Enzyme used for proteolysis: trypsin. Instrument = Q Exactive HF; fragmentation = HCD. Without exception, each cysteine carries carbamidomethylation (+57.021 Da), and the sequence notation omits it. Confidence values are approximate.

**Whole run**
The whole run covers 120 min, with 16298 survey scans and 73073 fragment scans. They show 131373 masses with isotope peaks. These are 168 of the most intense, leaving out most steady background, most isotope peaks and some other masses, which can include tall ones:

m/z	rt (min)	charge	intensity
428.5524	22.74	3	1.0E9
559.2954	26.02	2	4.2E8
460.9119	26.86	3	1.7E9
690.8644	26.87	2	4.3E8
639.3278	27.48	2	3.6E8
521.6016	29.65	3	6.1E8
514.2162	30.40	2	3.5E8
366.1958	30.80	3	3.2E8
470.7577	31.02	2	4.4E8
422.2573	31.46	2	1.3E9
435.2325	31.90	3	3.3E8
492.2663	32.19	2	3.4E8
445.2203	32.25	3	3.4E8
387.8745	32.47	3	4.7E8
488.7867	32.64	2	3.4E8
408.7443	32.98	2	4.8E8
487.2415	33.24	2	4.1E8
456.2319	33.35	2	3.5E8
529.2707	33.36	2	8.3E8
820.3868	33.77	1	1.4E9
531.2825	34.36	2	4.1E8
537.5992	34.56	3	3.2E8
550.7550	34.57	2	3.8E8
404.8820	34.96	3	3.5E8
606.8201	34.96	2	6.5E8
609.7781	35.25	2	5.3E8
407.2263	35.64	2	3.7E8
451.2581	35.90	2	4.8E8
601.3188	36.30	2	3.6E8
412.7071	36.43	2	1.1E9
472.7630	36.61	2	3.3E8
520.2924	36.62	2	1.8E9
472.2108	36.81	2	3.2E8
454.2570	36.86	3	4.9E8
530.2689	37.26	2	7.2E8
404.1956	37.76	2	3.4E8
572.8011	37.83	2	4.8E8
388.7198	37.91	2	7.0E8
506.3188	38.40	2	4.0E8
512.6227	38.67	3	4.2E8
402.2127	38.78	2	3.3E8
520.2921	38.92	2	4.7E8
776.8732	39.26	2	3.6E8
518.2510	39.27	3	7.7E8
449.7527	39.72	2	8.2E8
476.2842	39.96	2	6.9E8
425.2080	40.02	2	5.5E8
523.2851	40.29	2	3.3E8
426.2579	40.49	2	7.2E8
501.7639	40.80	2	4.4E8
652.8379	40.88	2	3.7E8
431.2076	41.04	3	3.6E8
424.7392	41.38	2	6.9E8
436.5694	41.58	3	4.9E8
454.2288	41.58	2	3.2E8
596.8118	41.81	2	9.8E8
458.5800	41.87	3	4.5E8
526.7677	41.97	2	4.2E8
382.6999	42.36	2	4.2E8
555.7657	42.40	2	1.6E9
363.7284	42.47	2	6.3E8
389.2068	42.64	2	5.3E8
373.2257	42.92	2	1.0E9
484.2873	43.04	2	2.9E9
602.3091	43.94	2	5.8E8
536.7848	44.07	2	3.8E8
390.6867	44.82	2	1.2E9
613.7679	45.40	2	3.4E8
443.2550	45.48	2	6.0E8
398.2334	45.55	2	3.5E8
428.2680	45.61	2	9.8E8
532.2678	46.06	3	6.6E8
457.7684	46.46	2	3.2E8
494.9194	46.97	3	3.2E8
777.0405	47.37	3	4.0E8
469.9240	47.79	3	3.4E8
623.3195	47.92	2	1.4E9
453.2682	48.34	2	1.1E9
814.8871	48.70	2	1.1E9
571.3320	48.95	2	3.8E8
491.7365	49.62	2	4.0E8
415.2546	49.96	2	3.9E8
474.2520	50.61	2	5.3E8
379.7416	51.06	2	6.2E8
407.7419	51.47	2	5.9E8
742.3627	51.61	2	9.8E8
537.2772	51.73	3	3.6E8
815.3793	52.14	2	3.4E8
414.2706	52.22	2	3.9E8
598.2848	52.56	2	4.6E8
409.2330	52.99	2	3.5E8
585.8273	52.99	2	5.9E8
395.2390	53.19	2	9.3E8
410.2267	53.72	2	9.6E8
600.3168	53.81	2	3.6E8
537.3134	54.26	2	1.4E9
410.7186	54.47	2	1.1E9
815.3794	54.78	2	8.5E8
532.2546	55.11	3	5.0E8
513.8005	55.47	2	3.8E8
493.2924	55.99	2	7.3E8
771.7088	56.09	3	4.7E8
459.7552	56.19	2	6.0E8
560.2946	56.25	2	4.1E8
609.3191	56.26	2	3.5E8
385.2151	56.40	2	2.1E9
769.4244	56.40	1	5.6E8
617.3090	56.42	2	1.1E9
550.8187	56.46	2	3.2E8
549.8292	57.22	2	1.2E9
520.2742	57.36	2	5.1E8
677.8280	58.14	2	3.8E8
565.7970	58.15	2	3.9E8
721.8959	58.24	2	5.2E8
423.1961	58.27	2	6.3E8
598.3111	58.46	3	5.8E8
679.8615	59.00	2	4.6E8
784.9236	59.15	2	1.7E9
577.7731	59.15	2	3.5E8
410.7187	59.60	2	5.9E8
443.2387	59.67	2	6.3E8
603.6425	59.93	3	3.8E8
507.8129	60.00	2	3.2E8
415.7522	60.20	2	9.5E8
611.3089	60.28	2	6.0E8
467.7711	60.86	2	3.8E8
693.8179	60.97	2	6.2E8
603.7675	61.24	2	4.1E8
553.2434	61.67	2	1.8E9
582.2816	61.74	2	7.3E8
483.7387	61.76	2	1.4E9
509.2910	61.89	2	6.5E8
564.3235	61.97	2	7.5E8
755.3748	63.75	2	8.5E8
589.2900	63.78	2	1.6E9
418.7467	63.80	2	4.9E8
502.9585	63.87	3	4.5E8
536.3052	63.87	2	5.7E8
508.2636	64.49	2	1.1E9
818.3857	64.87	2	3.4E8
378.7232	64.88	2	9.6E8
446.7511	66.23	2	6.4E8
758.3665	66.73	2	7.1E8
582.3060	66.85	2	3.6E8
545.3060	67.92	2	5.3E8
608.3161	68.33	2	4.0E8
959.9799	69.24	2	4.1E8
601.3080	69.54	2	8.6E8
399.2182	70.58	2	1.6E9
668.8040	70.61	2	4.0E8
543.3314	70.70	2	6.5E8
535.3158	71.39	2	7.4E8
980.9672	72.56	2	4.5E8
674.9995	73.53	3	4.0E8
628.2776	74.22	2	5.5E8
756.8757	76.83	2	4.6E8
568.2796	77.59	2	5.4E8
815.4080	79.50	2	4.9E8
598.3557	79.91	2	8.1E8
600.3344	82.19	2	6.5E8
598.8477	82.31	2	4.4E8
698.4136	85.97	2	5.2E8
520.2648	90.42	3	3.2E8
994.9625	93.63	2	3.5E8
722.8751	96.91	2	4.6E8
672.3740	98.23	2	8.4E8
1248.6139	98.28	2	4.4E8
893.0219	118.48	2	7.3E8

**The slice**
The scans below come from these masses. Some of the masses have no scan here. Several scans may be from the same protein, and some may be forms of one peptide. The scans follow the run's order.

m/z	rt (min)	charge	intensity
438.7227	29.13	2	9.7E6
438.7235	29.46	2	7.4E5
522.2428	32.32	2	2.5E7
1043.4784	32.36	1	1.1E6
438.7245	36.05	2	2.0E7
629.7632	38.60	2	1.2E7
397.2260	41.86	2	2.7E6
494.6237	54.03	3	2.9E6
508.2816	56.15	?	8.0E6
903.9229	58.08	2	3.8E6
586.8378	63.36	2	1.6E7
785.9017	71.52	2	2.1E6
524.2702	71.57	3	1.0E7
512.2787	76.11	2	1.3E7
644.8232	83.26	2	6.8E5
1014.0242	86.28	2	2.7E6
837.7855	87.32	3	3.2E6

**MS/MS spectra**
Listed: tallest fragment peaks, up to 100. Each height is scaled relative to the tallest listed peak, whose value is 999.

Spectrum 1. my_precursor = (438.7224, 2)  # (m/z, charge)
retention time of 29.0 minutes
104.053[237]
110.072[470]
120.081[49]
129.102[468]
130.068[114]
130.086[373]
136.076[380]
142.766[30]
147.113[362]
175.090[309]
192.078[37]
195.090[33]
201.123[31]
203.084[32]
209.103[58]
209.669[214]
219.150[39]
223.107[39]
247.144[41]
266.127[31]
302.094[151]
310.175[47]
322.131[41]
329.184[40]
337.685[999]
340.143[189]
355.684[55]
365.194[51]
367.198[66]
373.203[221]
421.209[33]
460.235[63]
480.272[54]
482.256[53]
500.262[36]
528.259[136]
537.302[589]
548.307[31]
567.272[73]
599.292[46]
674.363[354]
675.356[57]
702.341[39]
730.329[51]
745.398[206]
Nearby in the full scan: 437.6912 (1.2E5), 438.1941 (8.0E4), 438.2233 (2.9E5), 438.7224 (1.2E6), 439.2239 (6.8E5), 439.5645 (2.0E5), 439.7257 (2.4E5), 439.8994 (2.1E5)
Assigned peaks:
147.113	y1
310.175	y2
367.198	y3
480.272	y4
537.302	y5
674.363	y6
337.685	y6++
745.398	y7
373.203	y7++
203.084	b2
340.143	b3
567.272	b6
730.329	b7
129.102	y1-H2O
130.086	y1-NH3
322.131	b3-H2O
175.090	a2
702.341	a7
209.103	internal AH
266.127	internal AHG
365.194	internal HGLG
104.053	immonium M
110.072	immonium H
136.076	immonium Y
Best match: MAHGLGYK (prob. 99%)
From: Cysteine hydrolase (BSQ49_01170, A0A3S6QMA1, Liquorilactobacillus hordei)

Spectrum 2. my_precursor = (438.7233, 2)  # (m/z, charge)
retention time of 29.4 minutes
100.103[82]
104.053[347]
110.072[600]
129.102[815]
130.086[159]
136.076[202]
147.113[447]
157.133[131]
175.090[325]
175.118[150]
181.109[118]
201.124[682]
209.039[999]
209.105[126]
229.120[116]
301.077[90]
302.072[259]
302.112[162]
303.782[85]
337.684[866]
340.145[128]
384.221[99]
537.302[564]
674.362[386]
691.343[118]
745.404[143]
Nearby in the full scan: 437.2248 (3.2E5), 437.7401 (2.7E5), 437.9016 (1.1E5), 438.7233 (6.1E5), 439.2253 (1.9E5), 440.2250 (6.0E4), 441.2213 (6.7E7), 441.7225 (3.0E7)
Same precursor as scan 1 and at about the same time. The peaks in common include that scan's b3, y1, y5, y6, y6++ and y7.
Assigned peaks:
147.113	y1
537.302	y5
674.362	y6
337.684	y6++
745.404	y7
340.145	b3
129.102	y1-H2O
130.086	y1-NH3
175.090	a2
181.109	internal AH-CO
209.105	internal AH
104.053	immonium M
110.072	immonium H
136.076	immonium Y
Best match: MAHGLGYK (prob. 95%)
From: Cysteine hydrolase (BSQ49_01170, A0A3S6QMA1, Liquorilactobacillus hordei)

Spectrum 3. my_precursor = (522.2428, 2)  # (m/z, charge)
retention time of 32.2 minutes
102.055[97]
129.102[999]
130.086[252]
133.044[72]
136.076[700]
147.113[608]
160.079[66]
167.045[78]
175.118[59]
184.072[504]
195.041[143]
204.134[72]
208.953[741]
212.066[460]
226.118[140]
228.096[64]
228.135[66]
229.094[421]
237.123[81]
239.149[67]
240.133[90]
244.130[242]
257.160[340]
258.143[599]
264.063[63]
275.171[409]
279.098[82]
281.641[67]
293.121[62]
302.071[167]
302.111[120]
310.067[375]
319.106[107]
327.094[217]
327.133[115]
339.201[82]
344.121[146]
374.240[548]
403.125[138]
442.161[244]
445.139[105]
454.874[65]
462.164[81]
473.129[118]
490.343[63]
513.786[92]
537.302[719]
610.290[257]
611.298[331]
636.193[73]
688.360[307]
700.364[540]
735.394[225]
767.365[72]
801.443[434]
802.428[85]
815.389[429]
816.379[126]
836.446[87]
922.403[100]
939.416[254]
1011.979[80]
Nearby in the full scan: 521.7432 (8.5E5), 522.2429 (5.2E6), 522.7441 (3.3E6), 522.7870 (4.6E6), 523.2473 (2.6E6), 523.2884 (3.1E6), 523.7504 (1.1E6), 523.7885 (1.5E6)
Assigned peaks:
147.113	y1
275.171	y2
374.240	y3
537.302	y4
700.364	y5
815.389	y6
229.094	b2
344.121	b3
129.102	y1-H2O
130.086	y1-NH3
257.160	y2-H2O
258.143	y2-NH3
212.066	b2-NH3
327.094	b3-NH3
228.135	internal VQ
279.098	internal DY
327.133	internal YY
442.161	internal DYY
136.076	immonium Y
Best match: NNDYYVQK (prob. 99%)
From: Cysteine hydrolase (BSQ49_01170, A0A3S6QMA1, Liquorilactobacillus hordei)

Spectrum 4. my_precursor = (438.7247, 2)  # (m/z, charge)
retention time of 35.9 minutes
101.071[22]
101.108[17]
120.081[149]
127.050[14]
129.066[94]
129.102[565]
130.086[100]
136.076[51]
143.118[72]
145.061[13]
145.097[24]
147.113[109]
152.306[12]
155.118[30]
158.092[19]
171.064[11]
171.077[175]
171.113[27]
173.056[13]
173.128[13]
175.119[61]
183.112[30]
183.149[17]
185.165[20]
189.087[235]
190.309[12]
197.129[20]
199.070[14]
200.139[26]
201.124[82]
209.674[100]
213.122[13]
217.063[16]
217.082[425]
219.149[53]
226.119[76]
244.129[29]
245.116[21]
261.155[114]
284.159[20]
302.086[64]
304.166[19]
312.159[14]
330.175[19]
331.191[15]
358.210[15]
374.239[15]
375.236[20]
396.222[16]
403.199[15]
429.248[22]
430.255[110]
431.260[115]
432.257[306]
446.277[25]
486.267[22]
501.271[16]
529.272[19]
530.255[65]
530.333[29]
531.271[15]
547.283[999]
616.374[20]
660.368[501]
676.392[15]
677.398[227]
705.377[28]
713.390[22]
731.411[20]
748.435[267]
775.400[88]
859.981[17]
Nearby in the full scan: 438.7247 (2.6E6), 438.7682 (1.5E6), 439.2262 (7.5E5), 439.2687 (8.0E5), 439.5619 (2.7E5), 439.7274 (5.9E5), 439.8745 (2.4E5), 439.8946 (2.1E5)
Assigned peaks:
147.113	y1
261.155	y2
374.239	y3
660.368	y6
775.400	y7
217.082	b2
129.102	y1-H2O
130.086	y1-NH3
244.129	y2-NH3
199.070	b2-H2O
189.087	a2
101.108	immonium K
Best match: TDANTLNK (prob. 75%); or other (prob. 25%)
From: DUF4867 domain-containing protein (BSQ50_09190, A0A3S6QWX4, Liquorilactobacillus nagelii), if the peptide is right
Apparently also in the isolation window: KAFVGLNK, 2+, precursor 438.77. Ions: b2 200.139, y4 431.260, b4 446.277, y5 530.333, y6 677.398, y7 748.435

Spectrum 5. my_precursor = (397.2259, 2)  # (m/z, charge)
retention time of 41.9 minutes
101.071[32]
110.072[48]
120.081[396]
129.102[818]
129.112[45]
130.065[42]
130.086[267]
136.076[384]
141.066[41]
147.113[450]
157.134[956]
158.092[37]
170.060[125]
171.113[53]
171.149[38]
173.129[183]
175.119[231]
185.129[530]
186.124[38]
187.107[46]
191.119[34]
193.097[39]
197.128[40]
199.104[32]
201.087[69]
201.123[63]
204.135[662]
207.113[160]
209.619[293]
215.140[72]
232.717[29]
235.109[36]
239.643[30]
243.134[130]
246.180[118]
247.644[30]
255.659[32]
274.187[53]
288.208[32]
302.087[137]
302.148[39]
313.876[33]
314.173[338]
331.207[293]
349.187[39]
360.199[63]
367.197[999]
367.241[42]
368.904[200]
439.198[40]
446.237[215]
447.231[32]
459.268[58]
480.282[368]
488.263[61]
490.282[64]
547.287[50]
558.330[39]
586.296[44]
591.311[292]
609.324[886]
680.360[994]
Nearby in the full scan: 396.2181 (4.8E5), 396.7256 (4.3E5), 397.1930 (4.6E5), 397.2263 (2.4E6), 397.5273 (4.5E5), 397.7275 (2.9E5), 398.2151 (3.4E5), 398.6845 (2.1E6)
Assigned peaks:
147.113	y1
204.135	y2
367.197	y3
480.282	y4
609.324	y5
680.360	y6
185.129	b2
314.173	b3
129.102	y1-H2O
130.086	y1-NH3
186.124	y2-H2O
187.107	y2-NH3
349.187	y3-H2O
591.311	y5-H2O
157.134	a2
201.087	internal AE
215.140	internal EI-CO
243.134	internal EI
136.076	immonium Y
Best match: LAEIYGK (prob. 99%)
From: Tyrosine recombinase XerD (xerD, A0A3Q8CAW8, Liquorilactobacillus hordei)

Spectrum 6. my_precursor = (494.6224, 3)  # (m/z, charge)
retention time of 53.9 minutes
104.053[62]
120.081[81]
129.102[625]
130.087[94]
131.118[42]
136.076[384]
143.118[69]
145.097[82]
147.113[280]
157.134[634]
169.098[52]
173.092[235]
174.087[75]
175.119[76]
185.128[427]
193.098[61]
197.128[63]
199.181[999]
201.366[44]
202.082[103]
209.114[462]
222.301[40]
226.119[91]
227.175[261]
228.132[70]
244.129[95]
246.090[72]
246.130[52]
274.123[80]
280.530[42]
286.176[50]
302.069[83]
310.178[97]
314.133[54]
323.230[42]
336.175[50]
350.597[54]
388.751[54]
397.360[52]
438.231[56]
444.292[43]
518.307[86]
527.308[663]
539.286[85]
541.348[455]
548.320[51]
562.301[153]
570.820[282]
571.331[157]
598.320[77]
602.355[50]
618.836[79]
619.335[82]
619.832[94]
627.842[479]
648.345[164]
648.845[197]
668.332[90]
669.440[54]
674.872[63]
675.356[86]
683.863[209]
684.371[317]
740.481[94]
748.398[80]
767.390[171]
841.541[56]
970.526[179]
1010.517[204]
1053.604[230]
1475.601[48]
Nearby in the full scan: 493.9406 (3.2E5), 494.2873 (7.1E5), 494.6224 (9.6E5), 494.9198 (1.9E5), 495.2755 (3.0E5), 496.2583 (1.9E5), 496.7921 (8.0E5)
Assigned peaks:
175.119	y1
444.292	y4
541.348	y5
669.440	y6
740.481	y7
1053.604	y10
527.308	y10++
570.820	y11++
627.842	y12++
227.175	b2
518.307	y10-H2O++
562.301	y11-NH3++
618.836	y12-H2O++
619.335	y12-NH3++
199.181	a2
314.133	internal PDT
619.832	y12-NH3++ isotope
Best match: LLNSPDTAKPLGVR picked at isotope +1 (prob. 99%)
From: Tyrosine recombinase XerD (xerD, A0A3Q8CAW8, Liquorilactobacillus hordei)

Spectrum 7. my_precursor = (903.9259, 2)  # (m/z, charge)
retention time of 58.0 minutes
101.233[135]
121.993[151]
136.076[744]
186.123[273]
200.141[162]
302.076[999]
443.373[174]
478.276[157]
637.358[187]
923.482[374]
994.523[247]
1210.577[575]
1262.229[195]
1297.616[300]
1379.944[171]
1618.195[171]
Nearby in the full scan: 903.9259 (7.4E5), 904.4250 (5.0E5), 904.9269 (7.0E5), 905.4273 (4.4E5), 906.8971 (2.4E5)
Assigned peaks:
637.358	y5
923.482	y8
994.523	y9
1210.577	y11
1297.616	y12
136.076	immonium Y
Best match: TSYGTSSEASAQVDYIK (prob. 90%)
From: Lipoprotein (BSQ49_09415, A0A3S6QRN5, Liquorilactobacillus hordei)

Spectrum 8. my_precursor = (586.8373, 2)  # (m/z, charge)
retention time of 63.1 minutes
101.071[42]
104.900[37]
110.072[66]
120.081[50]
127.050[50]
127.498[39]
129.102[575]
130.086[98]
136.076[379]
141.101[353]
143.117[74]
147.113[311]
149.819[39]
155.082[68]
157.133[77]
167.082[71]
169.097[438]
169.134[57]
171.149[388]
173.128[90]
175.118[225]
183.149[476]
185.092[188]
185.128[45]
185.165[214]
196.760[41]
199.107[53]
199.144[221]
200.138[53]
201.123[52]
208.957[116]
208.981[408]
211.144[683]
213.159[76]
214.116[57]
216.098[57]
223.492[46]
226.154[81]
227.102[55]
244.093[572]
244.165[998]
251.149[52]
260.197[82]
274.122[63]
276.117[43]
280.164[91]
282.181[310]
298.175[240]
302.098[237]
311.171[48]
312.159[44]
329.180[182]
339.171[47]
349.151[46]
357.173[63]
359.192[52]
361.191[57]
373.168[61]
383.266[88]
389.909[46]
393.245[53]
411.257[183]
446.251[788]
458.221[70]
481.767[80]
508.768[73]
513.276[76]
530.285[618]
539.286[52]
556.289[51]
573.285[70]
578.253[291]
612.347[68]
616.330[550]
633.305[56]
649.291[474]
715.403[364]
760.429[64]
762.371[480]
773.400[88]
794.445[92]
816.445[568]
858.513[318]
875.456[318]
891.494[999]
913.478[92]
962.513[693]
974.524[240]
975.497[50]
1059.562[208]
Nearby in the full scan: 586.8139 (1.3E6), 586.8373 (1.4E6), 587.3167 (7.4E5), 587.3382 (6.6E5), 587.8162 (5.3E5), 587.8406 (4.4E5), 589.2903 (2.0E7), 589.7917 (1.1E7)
Assigned peaks:
147.113	y1
260.197	y2
794.445	y7
891.494	y8
446.251	y8++
481.767	y9++
211.144	b2
282.181	b3
913.478	b9
129.102	y1-H2O
130.086	y1-NH3
183.149	a2
349.151	internal QYG
101.071	immonium Q
136.076	immonium Y
Best match: LPAPSQYGVIK (prob. 99%)
From: Lipoprotein (BSQ49_09415, A0A3S6QRN5, Liquorilactobacillus hordei)
Apparently also in the isolation window: GDALTVGSIDPK, 2+, precursor 586.81. Ions: b3 244.093, y2 244.165, y3 359.192, b5 458.221, y6 616.330, y7 715.403, y8 816.445

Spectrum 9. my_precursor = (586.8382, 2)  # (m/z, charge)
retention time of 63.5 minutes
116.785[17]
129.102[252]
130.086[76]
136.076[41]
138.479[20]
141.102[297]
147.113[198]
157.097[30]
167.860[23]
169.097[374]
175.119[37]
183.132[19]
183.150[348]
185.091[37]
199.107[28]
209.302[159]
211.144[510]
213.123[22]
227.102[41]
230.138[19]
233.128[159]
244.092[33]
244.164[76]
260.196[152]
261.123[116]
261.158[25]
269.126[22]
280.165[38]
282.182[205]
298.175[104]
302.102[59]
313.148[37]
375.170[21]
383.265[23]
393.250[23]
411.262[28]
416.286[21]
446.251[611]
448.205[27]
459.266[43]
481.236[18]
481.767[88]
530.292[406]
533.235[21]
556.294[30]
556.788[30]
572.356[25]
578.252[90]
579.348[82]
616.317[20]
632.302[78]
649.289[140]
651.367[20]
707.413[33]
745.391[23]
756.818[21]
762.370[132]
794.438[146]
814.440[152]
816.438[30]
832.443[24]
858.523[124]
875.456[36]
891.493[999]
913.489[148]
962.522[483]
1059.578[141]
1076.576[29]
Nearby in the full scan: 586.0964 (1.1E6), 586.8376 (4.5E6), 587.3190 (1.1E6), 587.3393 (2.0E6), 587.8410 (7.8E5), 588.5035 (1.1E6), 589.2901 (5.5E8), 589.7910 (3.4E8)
Same precursor as scan 8 and at about the same time. The peaks in common include scan 8's b3, b9, y1, y2, y7, y8, y8++ and y9++.
Assigned peaks:
147.113	y1
260.196	y2
416.286	y4
579.348	y5
707.413	y6
794.438	y7
891.493	y8
446.251	y8++
962.522	y9
481.767	y9++
1059.578	y10
530.292	y10++
211.144	b2
282.182	b3
913.489	b9
129.102	y1-H2O
130.086	y1-NH3
183.150	a2
141.102	internal PA-CO
157.097	internal GV
169.097	internal PA
185.091	internal PS
313.148	internal PSQ
481.236	internal PAPSQ
533.235	internal PSQYG
632.302	internal PSQYGV
136.076	immonium Y
Best match: LPAPSQYGVIK (prob. 99%)
From: Lipoprotein (BSQ49_09415, A0A3S6QRN5, Liquorilactobacillus hordei)

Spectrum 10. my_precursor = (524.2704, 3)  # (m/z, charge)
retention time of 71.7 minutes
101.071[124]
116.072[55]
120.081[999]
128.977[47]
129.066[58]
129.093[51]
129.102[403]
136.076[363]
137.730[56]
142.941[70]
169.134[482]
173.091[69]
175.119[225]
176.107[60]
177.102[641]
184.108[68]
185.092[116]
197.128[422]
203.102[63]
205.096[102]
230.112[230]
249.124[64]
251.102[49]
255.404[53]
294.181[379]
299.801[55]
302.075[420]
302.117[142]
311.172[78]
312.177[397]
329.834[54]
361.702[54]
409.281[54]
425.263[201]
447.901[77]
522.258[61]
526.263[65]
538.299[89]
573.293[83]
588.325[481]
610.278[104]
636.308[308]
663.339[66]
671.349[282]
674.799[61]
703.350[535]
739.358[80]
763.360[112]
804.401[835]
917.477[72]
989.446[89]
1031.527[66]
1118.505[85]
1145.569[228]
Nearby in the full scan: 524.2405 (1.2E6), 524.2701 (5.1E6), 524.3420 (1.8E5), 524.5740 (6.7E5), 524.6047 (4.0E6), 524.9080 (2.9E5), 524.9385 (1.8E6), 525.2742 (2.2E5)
Assigned peaks:
175.119	y1
312.177	y2
425.263	y3
588.325	y4
703.350	y5
804.401	y6
917.477	y7
1031.527	y8
1145.569	y9
573.293	y9++
671.349	y11++
447.901	y11+++
129.066	b2
230.112	b3
636.308	b7-H2O
101.071	a2
169.134	internal PV-CO
173.091	internal AT
197.128	internal PV
311.172	internal PVN
538.299	internal PVNNL
136.076	immonium Y
Best match: GATPVNNLTDYIHR (prob. 99%)
From: Cysteine hydrolase (BSQ49_01170, A0A3S6QMA1, Liquorilactobacillus hordei)

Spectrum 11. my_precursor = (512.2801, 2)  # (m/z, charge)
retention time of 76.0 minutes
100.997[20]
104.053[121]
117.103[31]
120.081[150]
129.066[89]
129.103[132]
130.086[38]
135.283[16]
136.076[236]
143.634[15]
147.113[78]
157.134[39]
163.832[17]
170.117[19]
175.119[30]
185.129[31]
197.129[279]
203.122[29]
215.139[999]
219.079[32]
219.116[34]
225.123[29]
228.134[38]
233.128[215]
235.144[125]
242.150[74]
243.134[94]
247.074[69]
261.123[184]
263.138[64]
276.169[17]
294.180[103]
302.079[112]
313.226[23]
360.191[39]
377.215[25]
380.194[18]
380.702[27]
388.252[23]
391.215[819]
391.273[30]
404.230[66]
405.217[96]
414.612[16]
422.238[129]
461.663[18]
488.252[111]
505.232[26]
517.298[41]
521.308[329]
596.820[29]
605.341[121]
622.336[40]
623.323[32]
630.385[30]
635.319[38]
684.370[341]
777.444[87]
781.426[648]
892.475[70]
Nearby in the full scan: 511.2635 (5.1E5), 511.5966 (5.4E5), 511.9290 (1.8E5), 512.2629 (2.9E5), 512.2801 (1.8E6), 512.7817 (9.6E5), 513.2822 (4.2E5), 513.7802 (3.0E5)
Assigned peaks:
147.113	y1
294.180	y2
422.238	y3
521.308	y4
684.370	y5
781.426	y6
391.215	y6++
243.134	b2
129.103	y1-H2O
130.086	y1-NH3
276.169	y2-H2O
404.230	y3-H2O
405.217	y3-NH3
225.123	b2-H2O
215.139	a2
228.134	internal VQ
233.128	internal PY-CO
235.144	internal YV-CO
261.123	internal PY
263.138	internal YV
360.191	internal PYV
488.252	internal PYVQ
635.319	internal PYVQF
120.081	immonium F
136.076	immonium Y
Best match: EIPYVQFK (prob. 99%)
From: Lipoprotein (BSQ49_09415, A0A3S6QRN5, Liquorilactobacillus hordei)

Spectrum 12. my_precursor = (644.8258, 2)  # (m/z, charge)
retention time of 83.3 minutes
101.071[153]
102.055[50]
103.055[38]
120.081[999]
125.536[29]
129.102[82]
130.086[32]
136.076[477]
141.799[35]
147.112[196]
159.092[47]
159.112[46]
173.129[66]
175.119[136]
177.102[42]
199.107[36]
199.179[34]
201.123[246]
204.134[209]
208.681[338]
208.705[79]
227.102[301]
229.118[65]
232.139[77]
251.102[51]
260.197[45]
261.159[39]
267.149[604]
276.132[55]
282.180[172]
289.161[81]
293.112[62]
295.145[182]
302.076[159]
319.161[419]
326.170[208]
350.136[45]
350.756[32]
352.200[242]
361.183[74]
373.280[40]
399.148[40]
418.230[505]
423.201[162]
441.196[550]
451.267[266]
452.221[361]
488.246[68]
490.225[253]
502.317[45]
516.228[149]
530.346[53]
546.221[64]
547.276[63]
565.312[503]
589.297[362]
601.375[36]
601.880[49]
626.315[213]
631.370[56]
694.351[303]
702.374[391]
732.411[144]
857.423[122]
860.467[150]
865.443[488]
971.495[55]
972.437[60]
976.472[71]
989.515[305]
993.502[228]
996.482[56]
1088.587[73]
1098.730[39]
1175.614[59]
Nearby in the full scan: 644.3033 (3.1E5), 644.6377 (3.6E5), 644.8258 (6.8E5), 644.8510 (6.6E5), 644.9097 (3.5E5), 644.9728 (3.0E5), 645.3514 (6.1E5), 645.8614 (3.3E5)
Assigned peaks:
175.119	y1
232.139	y2
361.183	y3
490.225	y4
589.297	y5
702.374	y6
865.443	y7
993.502	y8
295.145	b2
423.201	b3
976.472	y8-NH3
488.246	y8-H2O++
267.149	a2
101.071	immonium Q
102.055	immonium E
120.081	immonium F
136.076	immonium Y
Best match: FFQYLVEEGR picked at isotope +1 (prob. 99%)
From: Tyrosine recombinase XerD (xerD, A0A3Q8CAW8, Liquorilactobacillus hordei)

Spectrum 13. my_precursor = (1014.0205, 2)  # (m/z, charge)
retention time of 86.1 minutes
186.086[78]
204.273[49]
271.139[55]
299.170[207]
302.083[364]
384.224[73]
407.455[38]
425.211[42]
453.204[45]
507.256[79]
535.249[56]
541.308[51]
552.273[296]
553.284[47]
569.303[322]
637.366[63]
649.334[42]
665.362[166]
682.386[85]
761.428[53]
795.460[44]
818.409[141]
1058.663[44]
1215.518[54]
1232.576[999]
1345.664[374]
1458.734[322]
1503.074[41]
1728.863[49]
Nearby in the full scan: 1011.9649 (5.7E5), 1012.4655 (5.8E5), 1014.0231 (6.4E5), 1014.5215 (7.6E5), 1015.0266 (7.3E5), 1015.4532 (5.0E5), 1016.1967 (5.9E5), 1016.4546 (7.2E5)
Assigned peaks:
818.409	y8
1232.576	y12
1345.664	y13
1458.734	y14
1728.863	y17
186.086	b2
299.170	b3
569.303	b6
682.386	b7
795.460	b8
453.204	b5-NH3
552.273	b6-NH3
665.362	b7-NH3
541.308	a6
271.139	internal GNV
384.224	internal LGNV
Best match: NALGNVILPTTDGLENGSNK (prob. 90%)
From: Lipoprotein (BSQ49_09415, A0A3S6QRN5, Liquorilactobacillus hordei)

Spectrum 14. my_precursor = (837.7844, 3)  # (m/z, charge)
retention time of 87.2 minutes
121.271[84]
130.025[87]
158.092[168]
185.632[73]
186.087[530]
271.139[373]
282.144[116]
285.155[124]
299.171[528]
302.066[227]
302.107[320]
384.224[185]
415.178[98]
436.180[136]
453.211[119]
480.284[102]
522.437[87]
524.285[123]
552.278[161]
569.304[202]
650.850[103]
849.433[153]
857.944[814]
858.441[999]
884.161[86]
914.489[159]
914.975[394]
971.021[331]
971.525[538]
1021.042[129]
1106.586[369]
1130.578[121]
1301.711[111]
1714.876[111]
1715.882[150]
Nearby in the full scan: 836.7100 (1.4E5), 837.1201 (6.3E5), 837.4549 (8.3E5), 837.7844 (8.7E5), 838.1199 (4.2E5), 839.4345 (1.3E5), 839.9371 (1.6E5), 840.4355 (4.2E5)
Assigned peaks:
650.850	y12++
1714.876	y16
857.944	y16++
914.489	y17++
971.021	y18++
186.087	b2
299.171	b3
569.304	b6
849.433	y16-NH3++
282.144	b3-NH3
453.211	b5-NH3
552.278	b6-NH3
158.092	a2
271.139	internal GNV
285.155	internal LGN
384.224	internal LGNV
858.441	y16++ isotope
971.525	y18++ isotope
1715.882	y16 isotope
Best match: NALGNVILPTTDGLENGSNKLNVR picked at isotope +2 (prob. 85%); or other (prob. 15%)
From: Lipoprotein (BSQ49_09415, A0A3S6QRN5, Liquorilactobacillus hordei)

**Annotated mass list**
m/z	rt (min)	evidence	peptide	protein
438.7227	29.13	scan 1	MAHGLGYK	Cysteine hydrolase (A0A3S6QMA1)
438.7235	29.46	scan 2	MAHGLGYK	Cysteine hydrolase (A0A3S6QMA1)
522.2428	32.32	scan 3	NNDYYVQK	Cysteine hydrolase (A0A3S6QMA1)
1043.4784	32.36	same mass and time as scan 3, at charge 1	NNDYYVQK	Cysteine hydrolase (A0A3S6QMA1)
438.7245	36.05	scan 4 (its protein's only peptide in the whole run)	TDANTLNK (uncertain)	DUF4867 domain-containing protein (A0A3S6QWX4), if the peptide is right (rests on one peptide)
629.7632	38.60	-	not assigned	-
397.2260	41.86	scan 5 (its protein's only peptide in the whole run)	LAEIYGK	xerD (rests on one peptide)
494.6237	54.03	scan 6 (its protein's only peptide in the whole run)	LLNSPDTAKPLGVR picked at isotope +1	xerD (rests on one peptide)
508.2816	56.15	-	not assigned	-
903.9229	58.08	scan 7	TSYGTSSEASAQVDYIK	Lipoprotein (A0A3S6QRN5)
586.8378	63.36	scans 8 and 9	LPAPSQYGVIK	Lipoprotein (A0A3S6QRN5)
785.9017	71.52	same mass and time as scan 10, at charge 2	GATPVNNLTDYIHR	Cysteine hydrolase (A0A3S6QMA1)
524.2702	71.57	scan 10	GATPVNNLTDYIHR	Cysteine hydrolase (A0A3S6QMA1)
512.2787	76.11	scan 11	EIPYVQFK	Lipoprotein (A0A3S6QRN5)
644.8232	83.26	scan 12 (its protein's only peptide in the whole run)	FFQYLVEEGR picked at isotope +1	xerD (rests on one peptide)
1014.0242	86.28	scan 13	NALGNVILPTTDGLENGSNK	Lipoprotein (A0A3S6QRN5)
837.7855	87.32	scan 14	NALGNVILPTTDGLENGSNKLNVR picked at isotope +2	Lipoprotein (A0A3S6QRN5)

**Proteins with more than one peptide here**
- Scans 1, 2, 3 and 10: 3 peptides of Cysteine hydrolase (BSQ49_01170, A0A3S6QMA1, Liquorilactobacillus hordei). These scans cover residues 19-32, 74-81 and 121-128 of its 165 residues.
- Scans 5, 6 and 12: 3 peptides of Tyrosine recombinase XerD (xerD, A0A3Q8CAW8, Liquorilactobacillus hordei). These scans cover residues 80-89, 119-132 and 284-290 of its 295 residues.
- Scans 7, 8, 9, 11, 13 and 14: 5 peptides of Lipoprotein (BSQ49_09415, A0A3S6QRN5, Liquorilactobacillus hordei). These scans cover residues 104-127, 156-163, 165-181 and 247-257 of its 298 residues.